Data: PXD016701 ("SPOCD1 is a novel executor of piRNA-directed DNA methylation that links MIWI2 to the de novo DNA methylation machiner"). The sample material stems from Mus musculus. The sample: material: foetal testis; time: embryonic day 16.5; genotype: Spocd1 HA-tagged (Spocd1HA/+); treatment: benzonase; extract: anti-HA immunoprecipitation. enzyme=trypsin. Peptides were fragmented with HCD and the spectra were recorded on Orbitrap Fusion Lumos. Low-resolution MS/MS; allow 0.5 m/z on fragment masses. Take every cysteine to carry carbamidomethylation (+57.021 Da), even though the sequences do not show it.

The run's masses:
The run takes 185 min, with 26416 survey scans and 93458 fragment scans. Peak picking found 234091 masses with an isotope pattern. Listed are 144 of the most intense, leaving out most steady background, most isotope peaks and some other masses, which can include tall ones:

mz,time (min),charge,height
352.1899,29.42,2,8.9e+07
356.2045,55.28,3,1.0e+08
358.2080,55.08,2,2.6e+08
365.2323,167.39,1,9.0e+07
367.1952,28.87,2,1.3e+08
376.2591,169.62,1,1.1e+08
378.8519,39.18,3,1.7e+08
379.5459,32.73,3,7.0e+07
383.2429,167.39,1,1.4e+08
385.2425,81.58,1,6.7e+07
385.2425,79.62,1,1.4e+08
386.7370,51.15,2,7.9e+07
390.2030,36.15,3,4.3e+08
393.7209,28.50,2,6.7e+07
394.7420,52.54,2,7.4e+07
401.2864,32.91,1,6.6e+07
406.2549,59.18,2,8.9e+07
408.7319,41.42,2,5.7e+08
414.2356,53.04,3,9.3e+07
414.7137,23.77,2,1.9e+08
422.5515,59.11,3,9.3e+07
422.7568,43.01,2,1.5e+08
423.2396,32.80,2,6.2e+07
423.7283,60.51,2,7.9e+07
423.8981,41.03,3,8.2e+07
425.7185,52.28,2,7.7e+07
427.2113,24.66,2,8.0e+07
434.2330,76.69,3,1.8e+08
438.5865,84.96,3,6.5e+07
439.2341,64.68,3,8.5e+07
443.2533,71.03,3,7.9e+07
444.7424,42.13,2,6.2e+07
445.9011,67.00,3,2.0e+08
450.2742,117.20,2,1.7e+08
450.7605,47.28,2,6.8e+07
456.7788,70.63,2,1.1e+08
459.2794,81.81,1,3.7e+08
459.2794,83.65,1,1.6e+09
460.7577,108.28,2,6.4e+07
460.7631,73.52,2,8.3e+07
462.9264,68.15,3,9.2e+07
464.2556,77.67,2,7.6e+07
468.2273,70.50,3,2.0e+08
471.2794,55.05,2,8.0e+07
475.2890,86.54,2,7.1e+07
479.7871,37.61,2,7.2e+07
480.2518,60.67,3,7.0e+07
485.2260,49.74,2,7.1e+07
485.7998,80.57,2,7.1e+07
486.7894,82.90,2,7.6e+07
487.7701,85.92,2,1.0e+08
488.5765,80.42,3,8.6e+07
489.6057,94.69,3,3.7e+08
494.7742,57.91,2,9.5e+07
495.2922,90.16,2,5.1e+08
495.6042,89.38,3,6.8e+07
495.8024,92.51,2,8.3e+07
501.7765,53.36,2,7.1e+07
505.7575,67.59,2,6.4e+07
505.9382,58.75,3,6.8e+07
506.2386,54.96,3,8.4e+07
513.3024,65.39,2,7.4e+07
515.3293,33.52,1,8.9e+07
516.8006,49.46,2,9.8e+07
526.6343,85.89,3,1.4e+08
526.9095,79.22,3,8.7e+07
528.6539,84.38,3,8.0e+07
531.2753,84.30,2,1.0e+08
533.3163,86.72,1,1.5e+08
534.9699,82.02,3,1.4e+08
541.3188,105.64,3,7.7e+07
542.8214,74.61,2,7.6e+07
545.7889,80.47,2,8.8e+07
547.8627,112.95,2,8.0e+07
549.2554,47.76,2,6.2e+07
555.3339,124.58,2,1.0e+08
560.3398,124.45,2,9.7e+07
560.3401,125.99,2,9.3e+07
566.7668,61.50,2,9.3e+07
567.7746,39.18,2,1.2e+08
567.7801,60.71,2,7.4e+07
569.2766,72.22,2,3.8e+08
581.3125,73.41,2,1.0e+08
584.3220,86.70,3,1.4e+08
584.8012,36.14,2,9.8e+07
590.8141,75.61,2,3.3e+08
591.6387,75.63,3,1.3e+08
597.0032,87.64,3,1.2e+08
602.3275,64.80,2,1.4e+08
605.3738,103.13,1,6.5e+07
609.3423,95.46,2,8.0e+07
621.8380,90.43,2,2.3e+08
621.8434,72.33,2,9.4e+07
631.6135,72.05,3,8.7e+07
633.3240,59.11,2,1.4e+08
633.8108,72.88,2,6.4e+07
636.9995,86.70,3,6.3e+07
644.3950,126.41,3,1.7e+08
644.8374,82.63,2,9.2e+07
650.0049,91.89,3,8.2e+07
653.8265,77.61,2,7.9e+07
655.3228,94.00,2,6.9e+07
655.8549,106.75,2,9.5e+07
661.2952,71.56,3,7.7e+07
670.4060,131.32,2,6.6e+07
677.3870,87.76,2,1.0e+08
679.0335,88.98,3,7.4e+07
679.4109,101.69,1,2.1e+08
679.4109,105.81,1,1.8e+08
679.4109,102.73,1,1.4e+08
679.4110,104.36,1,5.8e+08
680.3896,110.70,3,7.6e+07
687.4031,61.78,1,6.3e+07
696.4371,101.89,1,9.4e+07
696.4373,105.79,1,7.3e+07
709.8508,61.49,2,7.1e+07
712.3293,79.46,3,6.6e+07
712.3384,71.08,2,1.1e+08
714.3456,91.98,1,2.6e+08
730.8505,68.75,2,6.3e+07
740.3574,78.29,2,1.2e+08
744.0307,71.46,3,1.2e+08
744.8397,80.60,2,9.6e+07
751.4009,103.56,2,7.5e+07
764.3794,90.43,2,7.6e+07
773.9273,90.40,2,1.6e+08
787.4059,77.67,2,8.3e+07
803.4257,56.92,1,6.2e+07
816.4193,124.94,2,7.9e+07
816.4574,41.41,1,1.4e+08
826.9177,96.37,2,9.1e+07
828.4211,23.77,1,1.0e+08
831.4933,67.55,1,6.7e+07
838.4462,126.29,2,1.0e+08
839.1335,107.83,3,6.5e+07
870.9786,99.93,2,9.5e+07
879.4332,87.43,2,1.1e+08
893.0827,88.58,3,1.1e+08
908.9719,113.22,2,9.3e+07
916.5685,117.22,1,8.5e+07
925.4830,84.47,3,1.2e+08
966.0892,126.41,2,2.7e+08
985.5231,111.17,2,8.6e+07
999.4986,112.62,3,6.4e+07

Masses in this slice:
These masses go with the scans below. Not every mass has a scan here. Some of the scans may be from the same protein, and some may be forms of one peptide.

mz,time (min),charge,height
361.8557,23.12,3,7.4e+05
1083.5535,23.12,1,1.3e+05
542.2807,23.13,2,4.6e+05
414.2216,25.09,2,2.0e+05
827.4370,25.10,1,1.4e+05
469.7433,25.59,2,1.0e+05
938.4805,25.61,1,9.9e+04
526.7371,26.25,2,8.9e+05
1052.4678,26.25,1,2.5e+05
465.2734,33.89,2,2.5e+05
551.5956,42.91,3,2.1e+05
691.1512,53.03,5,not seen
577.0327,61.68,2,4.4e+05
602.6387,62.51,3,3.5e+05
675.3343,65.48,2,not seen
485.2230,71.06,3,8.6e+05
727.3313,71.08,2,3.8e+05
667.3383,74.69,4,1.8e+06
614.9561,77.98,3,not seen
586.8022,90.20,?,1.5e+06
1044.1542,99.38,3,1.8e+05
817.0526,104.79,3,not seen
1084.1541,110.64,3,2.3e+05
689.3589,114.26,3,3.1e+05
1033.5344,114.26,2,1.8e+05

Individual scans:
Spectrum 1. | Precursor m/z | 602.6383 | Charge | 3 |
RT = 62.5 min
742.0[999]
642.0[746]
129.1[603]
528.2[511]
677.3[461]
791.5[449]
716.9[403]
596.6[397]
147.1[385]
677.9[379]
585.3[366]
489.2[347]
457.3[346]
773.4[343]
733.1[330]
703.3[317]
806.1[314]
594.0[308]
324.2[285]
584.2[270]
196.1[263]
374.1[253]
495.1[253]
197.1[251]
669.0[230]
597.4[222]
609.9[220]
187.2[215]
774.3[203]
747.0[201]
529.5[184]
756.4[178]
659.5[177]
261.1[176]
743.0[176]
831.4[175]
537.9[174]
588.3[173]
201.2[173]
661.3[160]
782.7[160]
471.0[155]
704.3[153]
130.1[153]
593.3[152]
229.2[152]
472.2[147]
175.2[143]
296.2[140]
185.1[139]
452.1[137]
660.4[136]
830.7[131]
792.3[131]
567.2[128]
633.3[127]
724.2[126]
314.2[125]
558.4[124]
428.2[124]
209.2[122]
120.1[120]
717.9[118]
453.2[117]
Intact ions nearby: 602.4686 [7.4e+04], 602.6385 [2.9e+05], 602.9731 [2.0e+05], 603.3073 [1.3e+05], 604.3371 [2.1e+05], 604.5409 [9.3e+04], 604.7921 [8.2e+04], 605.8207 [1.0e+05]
Annotated peaks: y1-H2O 129.1; y1 147.1; y2 261.1; a3 296.2; b3 324.2; y3 374.1; y4 489.2; y14³⁺ 528.2; y5 588.3; precursor-H2O³⁺ 596.6; b11²⁺ 609.9; y11²⁺ 642.0; b12²⁺ 659.5; b6 661.3; y12²⁺ 677.3; y6 703.3; y6 M+1 704.3; b13²⁺ 716.9; y13²⁺ 742.0; b14²⁺ 773.4; y14²⁺ 791.5; b15²⁺ 830.7; y7 831.4
Peptide candidates: {"(pyro)-QLVEAHEQGKDVDLNK": "99%"}
Protein: Elongator complex protein 3 (Elp3, Q9CZX0)

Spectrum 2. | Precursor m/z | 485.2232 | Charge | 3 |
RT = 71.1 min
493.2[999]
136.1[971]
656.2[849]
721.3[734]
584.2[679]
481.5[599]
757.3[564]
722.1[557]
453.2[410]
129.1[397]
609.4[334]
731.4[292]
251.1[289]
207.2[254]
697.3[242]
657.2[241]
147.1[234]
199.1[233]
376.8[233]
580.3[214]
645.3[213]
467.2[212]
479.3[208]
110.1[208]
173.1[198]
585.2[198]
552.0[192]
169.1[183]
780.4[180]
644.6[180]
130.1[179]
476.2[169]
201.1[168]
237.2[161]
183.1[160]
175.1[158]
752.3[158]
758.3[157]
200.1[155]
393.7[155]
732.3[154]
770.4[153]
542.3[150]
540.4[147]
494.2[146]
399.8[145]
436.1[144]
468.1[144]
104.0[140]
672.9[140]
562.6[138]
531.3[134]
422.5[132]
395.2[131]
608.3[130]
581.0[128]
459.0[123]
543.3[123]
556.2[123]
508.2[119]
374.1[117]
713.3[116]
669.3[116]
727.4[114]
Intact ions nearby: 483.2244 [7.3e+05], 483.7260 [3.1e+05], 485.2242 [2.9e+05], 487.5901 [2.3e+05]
Annotated peaks: immonium M 104.0; immonium Y 136.1; y1 175.1; b2 251.1; b7²⁺ 399.8; y3 436.1; b4 453.2; b8²⁺ 481.5; y4 493.2; y4 M+1 494.2; a5 556.2; b5 584.2; b5 M+1 585.2; y5 656.2; y5 M+1 657.2; b6 697.3; y6 757.3; y6 M+1 758.3; b7-H2O 780.4
Peptide candidates: {"HLSDMLTYGCTR": "99%"}
Protein: Elongator complex protein 3 (Elp3, Q9CZX0)

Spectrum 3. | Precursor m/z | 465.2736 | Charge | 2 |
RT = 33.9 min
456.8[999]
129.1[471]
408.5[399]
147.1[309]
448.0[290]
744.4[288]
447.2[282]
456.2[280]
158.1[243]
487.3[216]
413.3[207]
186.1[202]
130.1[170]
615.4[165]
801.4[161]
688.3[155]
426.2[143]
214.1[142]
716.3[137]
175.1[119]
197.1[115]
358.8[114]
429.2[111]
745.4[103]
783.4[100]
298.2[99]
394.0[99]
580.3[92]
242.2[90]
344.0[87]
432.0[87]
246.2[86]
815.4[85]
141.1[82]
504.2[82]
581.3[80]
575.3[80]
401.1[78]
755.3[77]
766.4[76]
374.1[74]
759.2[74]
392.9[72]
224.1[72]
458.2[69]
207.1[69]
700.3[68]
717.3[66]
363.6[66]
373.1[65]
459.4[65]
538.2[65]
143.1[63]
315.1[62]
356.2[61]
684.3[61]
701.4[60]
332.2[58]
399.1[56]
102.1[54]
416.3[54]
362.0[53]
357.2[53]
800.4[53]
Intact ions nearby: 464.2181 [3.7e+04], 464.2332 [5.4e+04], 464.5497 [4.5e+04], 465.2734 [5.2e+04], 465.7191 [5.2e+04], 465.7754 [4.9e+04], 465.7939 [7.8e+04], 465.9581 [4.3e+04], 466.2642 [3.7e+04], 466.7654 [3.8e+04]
Annotated peaks: y1-H2O 129.1; y1 147.1; a2 158.1; b2 186.1; y2 246.2; b3 315.1; y3-H2O 356.2; y3 374.1; y7²⁺ 408.5; b4-NH3 426.2; precursor-H2O²⁺ 456.2; y4 487.3; b5-H2O 538.2; y5 615.4; b6 684.3; y6 744.4; y6 M+1 745.4; b7-NH3 766.4; b7 783.4; y7 815.4
Peptide candidates: {"NAEKLQVK": "99%"}
Protein: SRSF protein kinase 1 (Srpk1, O70551)

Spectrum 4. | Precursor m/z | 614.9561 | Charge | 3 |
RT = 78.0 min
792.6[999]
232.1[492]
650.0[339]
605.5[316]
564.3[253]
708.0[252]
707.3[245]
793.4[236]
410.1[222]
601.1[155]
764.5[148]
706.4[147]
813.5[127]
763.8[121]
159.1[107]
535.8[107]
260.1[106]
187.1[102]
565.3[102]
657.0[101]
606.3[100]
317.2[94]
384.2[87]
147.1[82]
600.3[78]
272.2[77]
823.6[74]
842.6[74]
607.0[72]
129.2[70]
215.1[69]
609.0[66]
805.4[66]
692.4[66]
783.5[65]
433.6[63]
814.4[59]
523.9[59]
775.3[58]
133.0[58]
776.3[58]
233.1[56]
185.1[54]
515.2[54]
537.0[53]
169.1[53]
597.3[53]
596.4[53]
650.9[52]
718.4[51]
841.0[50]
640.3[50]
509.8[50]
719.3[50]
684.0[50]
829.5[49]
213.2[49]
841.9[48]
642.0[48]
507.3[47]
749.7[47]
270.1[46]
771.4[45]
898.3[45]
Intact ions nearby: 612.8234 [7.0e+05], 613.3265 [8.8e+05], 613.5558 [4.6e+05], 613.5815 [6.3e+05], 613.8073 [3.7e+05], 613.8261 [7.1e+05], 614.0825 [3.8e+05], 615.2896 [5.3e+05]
Annotated peaks: y1-H2O 129.2; a1 133.0; y1 147.1; b3²⁺ 159.1; a2 232.1; b2 260.1; b3 317.2; y8²⁺ 535.8; b10²⁺ 564.3; y9²⁺ 600.3; y10²⁺ 657.0; y11²⁺ 707.3; y12²⁺ 763.8; y13²⁺ 792.6; y6 813.5; y6 M+1 814.4
Peptide candidates: {"CVGITIETRPDYCMK": "99%"}
Protein: Elongator complex protein 3 (Elp3, Q9CZX0)

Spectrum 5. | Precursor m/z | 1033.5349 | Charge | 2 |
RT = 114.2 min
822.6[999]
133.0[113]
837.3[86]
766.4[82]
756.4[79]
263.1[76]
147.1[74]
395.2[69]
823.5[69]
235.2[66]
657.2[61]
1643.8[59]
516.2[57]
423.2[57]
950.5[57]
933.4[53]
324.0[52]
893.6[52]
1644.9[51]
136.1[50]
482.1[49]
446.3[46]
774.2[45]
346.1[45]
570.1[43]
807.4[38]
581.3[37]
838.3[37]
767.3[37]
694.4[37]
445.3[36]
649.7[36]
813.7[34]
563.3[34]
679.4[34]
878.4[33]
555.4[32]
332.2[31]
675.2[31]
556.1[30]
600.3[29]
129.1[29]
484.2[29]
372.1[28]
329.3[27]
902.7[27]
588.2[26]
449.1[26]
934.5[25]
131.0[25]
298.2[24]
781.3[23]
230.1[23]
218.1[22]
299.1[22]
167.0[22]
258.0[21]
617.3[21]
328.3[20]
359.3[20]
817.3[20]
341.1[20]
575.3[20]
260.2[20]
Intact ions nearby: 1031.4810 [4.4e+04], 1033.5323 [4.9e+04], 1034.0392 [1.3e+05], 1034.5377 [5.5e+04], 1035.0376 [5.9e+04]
Annotated peaks: y1-H2O 129.1; immonium Y 136.1; y1 147.1; y2 218.1; a2 235.2; b2 263.1; y3 346.1; a3 395.2; b3 423.2; y4 445.3; y5 516.2; b5 617.3; y6 679.4; y7 766.4; y7 M+1 767.3; b7 817.3; y16²⁺ 822.6; y8 837.3; y8 M+1 838.3; y9-NH3 933.4; y9-NH3 M+1 934.5; y9 950.5; y16 1643.8; y16 M+1 1644.9
Peptide candidates: {"VYCPPEASVLLASYAVQAK": "99%"}
Protein: Merlin (Nf2, P46662)

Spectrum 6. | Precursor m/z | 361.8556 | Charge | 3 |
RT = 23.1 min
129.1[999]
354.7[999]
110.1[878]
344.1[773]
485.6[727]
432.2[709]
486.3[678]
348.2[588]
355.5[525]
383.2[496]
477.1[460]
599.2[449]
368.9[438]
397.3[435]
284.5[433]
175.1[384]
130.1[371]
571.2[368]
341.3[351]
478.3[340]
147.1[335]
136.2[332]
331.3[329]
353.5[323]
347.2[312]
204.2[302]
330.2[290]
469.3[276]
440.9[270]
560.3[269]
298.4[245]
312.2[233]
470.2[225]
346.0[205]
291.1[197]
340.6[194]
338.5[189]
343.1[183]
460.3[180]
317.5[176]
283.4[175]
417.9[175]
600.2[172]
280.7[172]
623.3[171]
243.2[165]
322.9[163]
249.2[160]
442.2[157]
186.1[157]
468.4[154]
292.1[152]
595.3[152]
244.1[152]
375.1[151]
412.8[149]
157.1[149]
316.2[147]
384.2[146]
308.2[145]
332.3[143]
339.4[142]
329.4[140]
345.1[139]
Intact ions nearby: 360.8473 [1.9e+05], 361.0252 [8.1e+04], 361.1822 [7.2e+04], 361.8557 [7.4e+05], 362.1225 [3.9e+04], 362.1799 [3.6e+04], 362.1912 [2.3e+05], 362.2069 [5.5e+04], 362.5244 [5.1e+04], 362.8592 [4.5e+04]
Annotated peaks: immonium H 110.1; y1-H2O 129.1; y1 147.1; a2 157.1; y2-H2O 186.1; y2 204.2; y5²⁺ 243.2; y3 291.1; y4-H2O 330.2; b3 341.3; y4 348.2; b6²⁺ 368.9; b7²⁺ 397.3; b8²⁺ 440.9; b9²⁺ 469.3; y9²⁺ 485.6; b5 599.2; b5 M+1 600.2
Peptide candidates: {"IAREEHGSGK": "99%"}
Protein: Elongator complex protein 3 (Elp3, Q9CZX0)

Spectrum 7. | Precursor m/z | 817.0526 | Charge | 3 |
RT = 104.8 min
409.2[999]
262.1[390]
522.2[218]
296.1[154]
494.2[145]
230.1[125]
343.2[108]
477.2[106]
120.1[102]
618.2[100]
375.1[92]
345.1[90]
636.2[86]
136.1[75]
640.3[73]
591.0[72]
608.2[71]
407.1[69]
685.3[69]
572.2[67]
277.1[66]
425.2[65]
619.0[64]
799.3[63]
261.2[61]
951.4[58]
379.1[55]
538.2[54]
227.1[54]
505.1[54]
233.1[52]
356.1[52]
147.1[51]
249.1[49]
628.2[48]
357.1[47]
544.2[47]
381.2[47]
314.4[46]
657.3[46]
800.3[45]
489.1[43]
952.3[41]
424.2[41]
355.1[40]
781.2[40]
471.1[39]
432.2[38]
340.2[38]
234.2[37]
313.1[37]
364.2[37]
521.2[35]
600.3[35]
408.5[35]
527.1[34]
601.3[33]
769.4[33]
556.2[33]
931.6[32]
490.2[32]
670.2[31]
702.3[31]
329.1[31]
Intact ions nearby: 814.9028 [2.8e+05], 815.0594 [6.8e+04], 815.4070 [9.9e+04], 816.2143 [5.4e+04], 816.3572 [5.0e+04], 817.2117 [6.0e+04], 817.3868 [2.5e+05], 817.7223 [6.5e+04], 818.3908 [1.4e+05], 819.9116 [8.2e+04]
Annotated peaks: -
Peptide candidates: unassigned

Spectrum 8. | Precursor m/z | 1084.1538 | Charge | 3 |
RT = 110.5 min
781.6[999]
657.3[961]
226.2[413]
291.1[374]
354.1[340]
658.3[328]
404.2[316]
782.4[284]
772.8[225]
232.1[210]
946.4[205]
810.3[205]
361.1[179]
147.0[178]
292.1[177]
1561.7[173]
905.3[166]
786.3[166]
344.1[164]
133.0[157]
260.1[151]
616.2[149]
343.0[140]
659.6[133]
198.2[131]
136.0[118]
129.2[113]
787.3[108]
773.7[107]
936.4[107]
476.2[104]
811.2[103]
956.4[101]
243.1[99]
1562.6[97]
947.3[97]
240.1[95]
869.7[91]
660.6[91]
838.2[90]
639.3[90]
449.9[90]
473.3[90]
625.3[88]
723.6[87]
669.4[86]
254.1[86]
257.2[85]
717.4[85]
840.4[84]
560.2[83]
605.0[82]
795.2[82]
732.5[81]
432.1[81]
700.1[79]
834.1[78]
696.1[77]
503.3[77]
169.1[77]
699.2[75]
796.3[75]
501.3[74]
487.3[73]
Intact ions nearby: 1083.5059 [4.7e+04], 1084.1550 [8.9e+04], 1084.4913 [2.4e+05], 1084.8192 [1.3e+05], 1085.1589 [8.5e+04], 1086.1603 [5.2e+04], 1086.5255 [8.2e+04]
Annotated peaks: a1 133.0; immonium Y 136.0; y1 147.0; a2 232.1; b2 260.1; y3 291.1; b3-H2O 343.0; b3 361.1; y4 404.2; b8²⁺ 487.3; y5 503.3; y6 560.2; y11²⁺ 605.0; b5 625.3; y7-H2O 639.3; y7 657.3; y7 M+1 658.3; y14²⁺ 781.6; y8 786.3; y8 M+1 787.3; b7 810.3; b7 M+1 811.2; y15²⁺ 838.2; y9 946.4; y9 M+1 947.3; b8-NH3 956.4; y14 1561.7; y14 M+1 1562.6
Peptide candidates: {"CVTYTGQYQSDCLLPQQFDCEPGVLGSK": "99%"}
Protein: Tripartite motif-containing protein 26 (Trim26, Q99PN3)

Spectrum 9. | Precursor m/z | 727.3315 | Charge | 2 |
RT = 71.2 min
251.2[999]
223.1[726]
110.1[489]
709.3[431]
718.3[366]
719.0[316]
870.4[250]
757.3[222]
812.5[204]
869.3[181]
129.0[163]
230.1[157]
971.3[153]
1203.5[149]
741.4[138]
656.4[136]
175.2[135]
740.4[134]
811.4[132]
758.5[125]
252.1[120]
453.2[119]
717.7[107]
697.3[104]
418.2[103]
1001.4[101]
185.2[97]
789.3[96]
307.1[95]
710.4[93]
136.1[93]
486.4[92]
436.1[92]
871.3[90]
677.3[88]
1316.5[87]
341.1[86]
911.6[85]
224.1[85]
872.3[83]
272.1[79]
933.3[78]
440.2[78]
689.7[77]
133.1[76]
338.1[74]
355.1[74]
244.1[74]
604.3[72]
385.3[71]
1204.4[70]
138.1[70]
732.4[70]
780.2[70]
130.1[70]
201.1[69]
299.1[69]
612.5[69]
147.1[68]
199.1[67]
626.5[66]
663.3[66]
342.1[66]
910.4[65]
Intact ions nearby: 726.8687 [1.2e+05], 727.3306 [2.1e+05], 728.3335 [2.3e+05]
Same neutral mass as scan 2, at another charge and at about the same time. Shared peaks include that scan's b2, b4, b6, y1, y3, y5 and y6.
Annotated peaks: immonium Y 136.1; y1 175.2; a2 223.1; b2 251.2; b3 338.1; y3-H2O 418.2; y3 436.1; b4 453.2; y5 656.4; b6 697.3; precursor-H2O²⁺ 718.3; y6 757.3; y6 M+1 758.5; b7-H2O 780.2; y7 870.4; y7 M+1 871.3; a8 933.3; y8 1001.4; y10 1203.5; y10 M+1 1204.4; y11 1316.5
Peptide candidates: {"HLSDMLTYGCTR": "99%"}
Protein: Elongator complex protein 3 (Elp3, Q9CZX0)

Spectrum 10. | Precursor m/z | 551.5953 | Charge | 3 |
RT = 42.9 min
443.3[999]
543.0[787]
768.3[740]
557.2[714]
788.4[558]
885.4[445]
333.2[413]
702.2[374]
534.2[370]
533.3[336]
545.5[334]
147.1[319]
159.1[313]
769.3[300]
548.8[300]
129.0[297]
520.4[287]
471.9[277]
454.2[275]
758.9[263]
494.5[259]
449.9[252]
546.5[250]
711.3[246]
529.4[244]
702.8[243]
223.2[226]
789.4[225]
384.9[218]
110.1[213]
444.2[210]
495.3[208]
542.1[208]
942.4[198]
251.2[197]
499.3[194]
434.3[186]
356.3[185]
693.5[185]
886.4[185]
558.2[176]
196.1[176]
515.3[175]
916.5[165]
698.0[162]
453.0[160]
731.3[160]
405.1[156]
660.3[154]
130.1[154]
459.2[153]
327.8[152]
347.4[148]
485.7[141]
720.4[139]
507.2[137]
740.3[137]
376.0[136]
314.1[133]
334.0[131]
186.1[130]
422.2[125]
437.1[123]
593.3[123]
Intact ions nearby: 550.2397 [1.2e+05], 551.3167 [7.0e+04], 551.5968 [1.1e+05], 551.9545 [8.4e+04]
Annotated peaks: b6²⁺ 327.8; b7²⁺ 356.3; b8²⁺ 384.9; y9²⁺ 443.3; y10²⁺ 471.9; y5 515.3; y12²⁺ 548.8; b5 557.2; b5 M+1 558.2; b7 711.3; y7 731.3; b8 or b16²⁺ 768.3; y8 788.4; y8 M+1 789.4; y9 885.4; y9 M+1 886.4; y10 942.4
Peptide candidates: {"NRDGNPGGPGSERGPSV": "99%"}
Protein: U5 small nuclear ribonucleoprotein TSSC4 (Tssc4, Q9JHE7)

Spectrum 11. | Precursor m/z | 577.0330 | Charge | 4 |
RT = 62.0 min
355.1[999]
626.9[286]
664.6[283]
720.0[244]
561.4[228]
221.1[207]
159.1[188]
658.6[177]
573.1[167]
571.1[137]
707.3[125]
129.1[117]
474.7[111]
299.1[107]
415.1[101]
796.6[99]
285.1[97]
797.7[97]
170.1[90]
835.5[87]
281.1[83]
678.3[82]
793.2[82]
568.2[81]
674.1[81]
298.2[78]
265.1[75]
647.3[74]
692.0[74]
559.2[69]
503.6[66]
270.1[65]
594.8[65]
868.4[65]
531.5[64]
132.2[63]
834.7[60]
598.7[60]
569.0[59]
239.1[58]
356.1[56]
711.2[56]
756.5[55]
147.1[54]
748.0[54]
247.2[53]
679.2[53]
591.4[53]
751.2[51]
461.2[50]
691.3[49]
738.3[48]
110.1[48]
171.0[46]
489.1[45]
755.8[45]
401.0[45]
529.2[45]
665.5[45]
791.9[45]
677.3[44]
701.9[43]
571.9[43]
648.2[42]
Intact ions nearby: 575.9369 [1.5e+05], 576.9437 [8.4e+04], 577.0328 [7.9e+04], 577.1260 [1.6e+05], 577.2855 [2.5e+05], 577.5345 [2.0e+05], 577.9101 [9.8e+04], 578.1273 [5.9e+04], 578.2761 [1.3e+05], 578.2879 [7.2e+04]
Annotated peaks: y1-H2O 129.1; y1 147.1; immonium W 159.1; b2-NH3 298.2; y11²⁺ 591.4; b11²⁺ 626.9; y19³⁺ 664.6; b6-NH3 677.3; y7 678.3; y20³⁺ 707.3; y8 793.2
Peptide candidates: {"WKPPQGTESIKMEN(deam)GQSTGTK": "85%", "none of these": "15%"}
Protein: Poly(U)-binding-splicing factor PUF60 (Puf60, Q3UEB3)

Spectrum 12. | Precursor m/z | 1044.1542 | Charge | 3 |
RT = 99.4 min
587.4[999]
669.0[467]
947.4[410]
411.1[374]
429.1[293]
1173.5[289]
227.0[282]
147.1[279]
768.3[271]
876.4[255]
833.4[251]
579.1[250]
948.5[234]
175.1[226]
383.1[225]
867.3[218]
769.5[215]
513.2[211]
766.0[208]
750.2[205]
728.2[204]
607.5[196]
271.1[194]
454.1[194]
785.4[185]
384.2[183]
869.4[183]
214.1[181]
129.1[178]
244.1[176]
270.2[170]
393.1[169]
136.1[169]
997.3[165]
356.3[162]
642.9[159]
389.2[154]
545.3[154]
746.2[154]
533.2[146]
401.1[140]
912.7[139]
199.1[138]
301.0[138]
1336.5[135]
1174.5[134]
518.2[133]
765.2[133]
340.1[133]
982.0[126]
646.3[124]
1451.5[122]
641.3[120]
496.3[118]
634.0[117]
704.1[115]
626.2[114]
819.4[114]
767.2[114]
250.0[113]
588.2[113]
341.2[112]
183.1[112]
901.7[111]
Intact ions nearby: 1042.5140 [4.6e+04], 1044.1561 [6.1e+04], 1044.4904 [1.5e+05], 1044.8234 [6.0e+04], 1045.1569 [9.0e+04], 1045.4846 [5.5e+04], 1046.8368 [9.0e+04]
Annotated peaks: immonium Y 136.1; y1 175.1; b3 244.1; y2-H2O 270.2; y2-NH3 271.1; b4 301.0; b5-H2O 340.1; y3 389.2; a6 401.1; b6-H2O 411.1; b6 429.1; y4 518.2; y10²⁺ 587.4; y11²⁺ 669.0; y6 746.2; b9-H2O 750.2; b9 768.3; y7 833.4; y8 947.4; y8 M+1 948.5; y10 1173.5; y10 M+1 1174.5; y11 1336.5
Peptide candidates: {"GGEGGAPEINCNGVIGVVNYPENSNNETLR": "90%"}
Protein: SRSF protein kinase 1 (Srpk1, O70551)

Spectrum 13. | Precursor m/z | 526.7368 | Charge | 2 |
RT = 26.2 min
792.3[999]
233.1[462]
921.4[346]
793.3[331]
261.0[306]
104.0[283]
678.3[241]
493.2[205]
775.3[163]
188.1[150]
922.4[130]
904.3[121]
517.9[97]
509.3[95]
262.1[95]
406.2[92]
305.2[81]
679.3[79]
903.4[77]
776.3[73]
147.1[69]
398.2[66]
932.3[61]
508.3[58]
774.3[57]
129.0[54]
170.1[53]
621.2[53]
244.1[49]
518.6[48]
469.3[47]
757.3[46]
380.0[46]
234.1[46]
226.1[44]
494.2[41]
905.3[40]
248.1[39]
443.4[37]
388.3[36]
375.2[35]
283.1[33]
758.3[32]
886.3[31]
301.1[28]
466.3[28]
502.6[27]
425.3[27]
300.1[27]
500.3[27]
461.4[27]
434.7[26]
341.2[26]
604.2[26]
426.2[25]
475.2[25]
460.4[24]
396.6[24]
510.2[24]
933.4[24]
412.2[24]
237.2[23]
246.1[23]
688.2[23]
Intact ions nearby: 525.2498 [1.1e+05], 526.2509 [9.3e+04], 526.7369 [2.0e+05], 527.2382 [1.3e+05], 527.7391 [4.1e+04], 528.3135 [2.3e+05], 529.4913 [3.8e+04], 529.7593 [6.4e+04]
Annotated peaks: y1-H2O 129.0; y1 147.1; a2 233.1; y2 248.1; b2 261.0; y3 305.2; b3 375.2; y4 406.2; y5-H2O 475.2; y5 493.2; y5 M+1 494.2; precursor-H2O²⁺ 517.9; y6-NH3 604.2; y6 621.2; y7 678.3; y7 M+1 679.3; y8-H2O 774.3; y8-NH3 775.3; y8-NH3 M+1 776.3; y8 792.3; y8 M+1 793.3; y9-H2O 903.4; y9-NH3 904.3; y9-NH3 M+1 905.3; y9 921.4; y9 M+1 922.4
Peptide candidates: {"MENGQSTGTK": "99%"}
Protein: Poly(U)-binding-splicing factor PUF60 (Puf60, Q3UEB3)

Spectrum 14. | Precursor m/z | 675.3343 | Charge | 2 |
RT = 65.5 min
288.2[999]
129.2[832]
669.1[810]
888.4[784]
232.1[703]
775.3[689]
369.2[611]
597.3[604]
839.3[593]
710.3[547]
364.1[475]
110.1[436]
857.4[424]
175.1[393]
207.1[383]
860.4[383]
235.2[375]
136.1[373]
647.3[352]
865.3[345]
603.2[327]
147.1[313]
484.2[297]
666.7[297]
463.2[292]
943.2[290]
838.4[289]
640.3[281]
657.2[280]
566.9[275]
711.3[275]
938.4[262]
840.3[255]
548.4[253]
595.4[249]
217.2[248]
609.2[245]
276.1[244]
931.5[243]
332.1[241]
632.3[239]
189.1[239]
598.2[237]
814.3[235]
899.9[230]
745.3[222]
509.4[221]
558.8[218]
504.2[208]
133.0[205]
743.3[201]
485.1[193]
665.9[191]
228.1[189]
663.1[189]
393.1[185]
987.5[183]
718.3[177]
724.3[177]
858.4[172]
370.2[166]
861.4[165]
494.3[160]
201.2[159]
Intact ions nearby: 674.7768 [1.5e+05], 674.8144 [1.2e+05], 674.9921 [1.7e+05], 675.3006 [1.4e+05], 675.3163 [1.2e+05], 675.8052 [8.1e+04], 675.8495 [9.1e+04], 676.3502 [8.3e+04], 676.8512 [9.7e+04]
Annotated peaks: y1 175.1; b2 228.1; y2 232.1; y5 603.2; b5 632.3; y6 718.3; y7 865.3
Peptide candidates: {"KVAWFDQQN(deam)GR": "65%", "none of these": "35%"}
Protein: H1.10 linker histone (H1f10, A0A991ENW0), if the peptide is right

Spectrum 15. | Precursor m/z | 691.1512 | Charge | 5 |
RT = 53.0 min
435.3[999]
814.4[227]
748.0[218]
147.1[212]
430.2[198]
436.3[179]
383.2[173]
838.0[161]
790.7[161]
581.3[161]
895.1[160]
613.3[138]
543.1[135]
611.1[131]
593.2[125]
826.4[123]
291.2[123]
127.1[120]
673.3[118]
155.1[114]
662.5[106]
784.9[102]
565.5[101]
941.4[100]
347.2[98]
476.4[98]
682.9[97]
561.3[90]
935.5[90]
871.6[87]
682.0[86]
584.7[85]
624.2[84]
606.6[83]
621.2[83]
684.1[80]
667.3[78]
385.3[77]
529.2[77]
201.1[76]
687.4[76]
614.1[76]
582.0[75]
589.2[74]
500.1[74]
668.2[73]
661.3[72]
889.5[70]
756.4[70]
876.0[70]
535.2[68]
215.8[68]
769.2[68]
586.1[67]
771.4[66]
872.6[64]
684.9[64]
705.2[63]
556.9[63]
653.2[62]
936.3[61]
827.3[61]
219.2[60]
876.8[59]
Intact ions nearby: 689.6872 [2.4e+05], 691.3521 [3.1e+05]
Annotated peaks: y4²⁺ 215.8; y7²⁺ 385.3; y4 430.2; b16³⁺ 543.1; b12²⁺ 621.2; b18³⁺ 624.2; b21³⁺ 748.0; y7 769.2; b22³⁺ 790.7; b16²⁺ or b23³⁺ 814.4; y8 826.4; y8 M+1 827.3; b24³⁺ 838.0; b17²⁺ 871.6; b18²⁺ 935.5; y9 941.4
Peptide candidates: {"RGPARPRPAPAIGEAEDKENQQAAN(deam)GPNQPSAR": "65%", "RGPARPRPAPAIGEAEDKENQQAANGPNQPSAR picked at isotope +1": "15%", "none of these": "20%"}
Protein: Y-box-binding protein 3 (Ybx3, Q9JKB3), if the peptide is right

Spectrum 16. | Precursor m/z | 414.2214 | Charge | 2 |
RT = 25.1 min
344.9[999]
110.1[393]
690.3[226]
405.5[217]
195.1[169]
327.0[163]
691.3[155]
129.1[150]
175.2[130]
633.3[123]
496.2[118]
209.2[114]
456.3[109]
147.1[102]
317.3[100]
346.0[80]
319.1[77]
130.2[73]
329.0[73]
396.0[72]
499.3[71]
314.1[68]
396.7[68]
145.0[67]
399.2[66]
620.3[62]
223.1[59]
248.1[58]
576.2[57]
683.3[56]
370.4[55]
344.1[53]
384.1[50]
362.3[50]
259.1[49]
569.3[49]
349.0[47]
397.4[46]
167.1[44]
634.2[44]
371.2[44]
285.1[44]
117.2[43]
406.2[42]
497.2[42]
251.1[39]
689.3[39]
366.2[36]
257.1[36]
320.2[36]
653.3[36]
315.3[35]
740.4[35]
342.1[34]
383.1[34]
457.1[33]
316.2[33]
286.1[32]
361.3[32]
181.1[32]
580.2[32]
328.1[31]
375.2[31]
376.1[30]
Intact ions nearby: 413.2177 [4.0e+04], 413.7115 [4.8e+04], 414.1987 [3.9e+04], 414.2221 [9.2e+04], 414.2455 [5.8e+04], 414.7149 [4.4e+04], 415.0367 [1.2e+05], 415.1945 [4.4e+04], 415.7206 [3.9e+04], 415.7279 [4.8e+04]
Annotated peaks: immonium H 110.1; a2 117.2; y1-H2O 129.1; b2 145.0; y1 147.1; y2 248.1; b3 259.1; y3 319.1; precursor-H2O²⁺ 405.5; y4 456.3; y4 M+1 457.1; y5 569.3; b6 580.2; y6 683.3; y7 740.4
Peptide candidates: {"SGNIHATK": "99%"}
Protein: Cadherin-11 (Cdh11, P55288)

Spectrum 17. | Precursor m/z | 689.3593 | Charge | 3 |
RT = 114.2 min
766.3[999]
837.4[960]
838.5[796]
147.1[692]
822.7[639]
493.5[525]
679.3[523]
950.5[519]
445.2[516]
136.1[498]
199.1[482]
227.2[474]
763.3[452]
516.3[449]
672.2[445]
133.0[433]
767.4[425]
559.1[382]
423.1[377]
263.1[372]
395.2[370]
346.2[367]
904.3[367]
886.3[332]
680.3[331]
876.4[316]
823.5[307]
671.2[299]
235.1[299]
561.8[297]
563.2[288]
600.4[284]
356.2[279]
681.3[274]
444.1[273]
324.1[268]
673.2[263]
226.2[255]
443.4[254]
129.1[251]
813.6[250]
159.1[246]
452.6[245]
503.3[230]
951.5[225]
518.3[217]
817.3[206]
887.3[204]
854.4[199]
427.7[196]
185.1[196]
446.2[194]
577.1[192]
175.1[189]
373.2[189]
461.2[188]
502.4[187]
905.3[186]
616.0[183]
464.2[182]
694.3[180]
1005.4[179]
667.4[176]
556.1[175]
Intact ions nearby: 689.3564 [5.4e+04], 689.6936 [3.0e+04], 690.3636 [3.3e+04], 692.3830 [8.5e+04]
The same neutral mass as scan 5, at another charge and at about the same time. Recurring here: that scan's y3, y4, y5, y6, y7, y8, y9 and y16²⁺.
Annotated peaks: immonium Y 136.1; y1 147.1; a2 235.1; b2 263.1; y3 346.2; a3 395.2; b3 423.1; y4 445.2; y4 M+1 446.2; b9²⁺ 502.4; y5 516.3; b10²⁺ 559.1; y6 679.3; b13²⁺ 694.3; y7 766.3; y7 M+1 767.4; y16-H2O²⁺ 813.6; b7 817.3; y16²⁺ 822.7; y8 837.4; b8-H2O 886.3; b8-H2O M+1 887.3; b8 904.3; b8 M+1 905.3; y9 950.5; y9 M+1 951.5
Peptide candidates: {"VYCPPEASVLLASYAVQAK": "99%"}
Protein: Merlin (Nf2, P46662)

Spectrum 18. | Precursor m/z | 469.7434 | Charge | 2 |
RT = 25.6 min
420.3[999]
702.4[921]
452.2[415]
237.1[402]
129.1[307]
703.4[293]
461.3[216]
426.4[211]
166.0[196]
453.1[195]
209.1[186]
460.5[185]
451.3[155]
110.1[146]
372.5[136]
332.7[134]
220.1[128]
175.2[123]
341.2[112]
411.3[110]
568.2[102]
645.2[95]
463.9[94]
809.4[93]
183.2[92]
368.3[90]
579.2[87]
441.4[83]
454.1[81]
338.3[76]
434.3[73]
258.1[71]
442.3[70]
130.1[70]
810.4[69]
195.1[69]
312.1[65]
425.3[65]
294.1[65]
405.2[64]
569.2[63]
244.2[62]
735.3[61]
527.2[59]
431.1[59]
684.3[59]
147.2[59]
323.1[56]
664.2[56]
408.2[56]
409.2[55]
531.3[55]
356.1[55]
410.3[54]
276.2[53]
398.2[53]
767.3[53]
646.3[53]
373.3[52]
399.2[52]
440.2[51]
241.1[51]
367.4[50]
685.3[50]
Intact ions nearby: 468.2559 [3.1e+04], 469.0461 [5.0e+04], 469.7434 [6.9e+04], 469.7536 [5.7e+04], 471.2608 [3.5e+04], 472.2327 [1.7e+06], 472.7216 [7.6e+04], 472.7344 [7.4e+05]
Annotated peaks: immonium H 110.1; y1 175.2; a2 209.1; b2 237.1; y2-H2O 258.1; b3 294.1; y3-NH3 356.1; b4 408.2; y8²⁺ 420.3; precursor-H2O²⁺ 460.5; y5 531.3; y6 645.2; y7-H2O 684.3; y7 702.4; y7 M+1 703.4
Peptide candidates: {"VHGNTGPTR": "99%"}
Protein: U5 small nuclear ribonucleoprotein TSSC4 (Tssc4, Q9JHE7)

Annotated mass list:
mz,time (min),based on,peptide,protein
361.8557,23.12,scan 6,IAREEHGSGK,Elp3
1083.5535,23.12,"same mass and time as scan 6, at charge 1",IAREEHGSGK,Elp3
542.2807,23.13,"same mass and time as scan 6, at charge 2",IAREEHGSGK,Elp3
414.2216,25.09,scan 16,SGNIHATK,Cdh11
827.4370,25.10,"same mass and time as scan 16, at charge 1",SGNIHATK,Cdh11
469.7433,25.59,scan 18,VHGNTGPTR,Tssc4
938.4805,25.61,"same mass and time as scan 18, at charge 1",VHGNTGPTR,Tssc4
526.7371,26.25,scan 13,MENGQSTGTK,Puf60
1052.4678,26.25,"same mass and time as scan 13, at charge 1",MENGQSTGTK,Puf60
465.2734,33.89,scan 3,NAEKLQVK,Srpk1
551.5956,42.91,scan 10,NRDGNPGGPGSERGPSV,Tssc4
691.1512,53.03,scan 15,RGPARPRPAPAIGEAEDKENQQAAN(deam)GPNQPSAR (uncertain),"Ybx3, if the peptide is right"
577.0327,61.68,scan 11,WKPPQGTESIKMEN(deam)GQSTGTK,Puf60
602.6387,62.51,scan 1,(pyro)-QLVEAHEQGKDVDLNK,Elp3
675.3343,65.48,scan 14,KVAWFDQQN(deam)GR (uncertain),"H1f10, if the peptide is right"
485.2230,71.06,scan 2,HLSDMLTYGCTR,Elp3
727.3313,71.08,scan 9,HLSDMLTYGCTR,Elp3
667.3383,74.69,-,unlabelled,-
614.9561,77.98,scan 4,CVGITIETRPDYCMK,Elp3
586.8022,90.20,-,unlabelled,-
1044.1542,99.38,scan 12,GGEGGAPEINCNGVIGVVNYPENSNNETLR,Srpk1
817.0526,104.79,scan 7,unlabelled,-
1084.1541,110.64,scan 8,CVTYTGQYQSDCLLPQQFDCEPGVLGSK,Trim26
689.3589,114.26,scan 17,VYCPPEASVLLASYAVQAK,Nf2
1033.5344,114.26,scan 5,VYCPPEASVLLASYAVQAK,Nf2

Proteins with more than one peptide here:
- Scans 1, 2, 4, 6 and 9: 4 peptides of Elongator complex protein 3 (Elp3, Q9CZX0). These scans cover residues 25-40, 215-229, 231-242 and 508-517 of its 547 residues.
- Scans 3 and 12: 2 peptides of SRSF protein kinase 1 (Srpk1, O70551). These scans cover residues 346-375 and 480-487 of its 648 residues.
- Scans 10 and 18: 2 peptides of U5 small nuclear ribonucleoprotein TSSC4 (Tssc4, Q9JHE7). These scans cover residues 137-145 and 301-317 of its 317 residues.
- Scans 11 and 13: 2 peptides of Poly(U)-binding-splicing factor PUF60 (Puf60, Q3UEB3). These scans cover residues 38-58 of its 564 residues.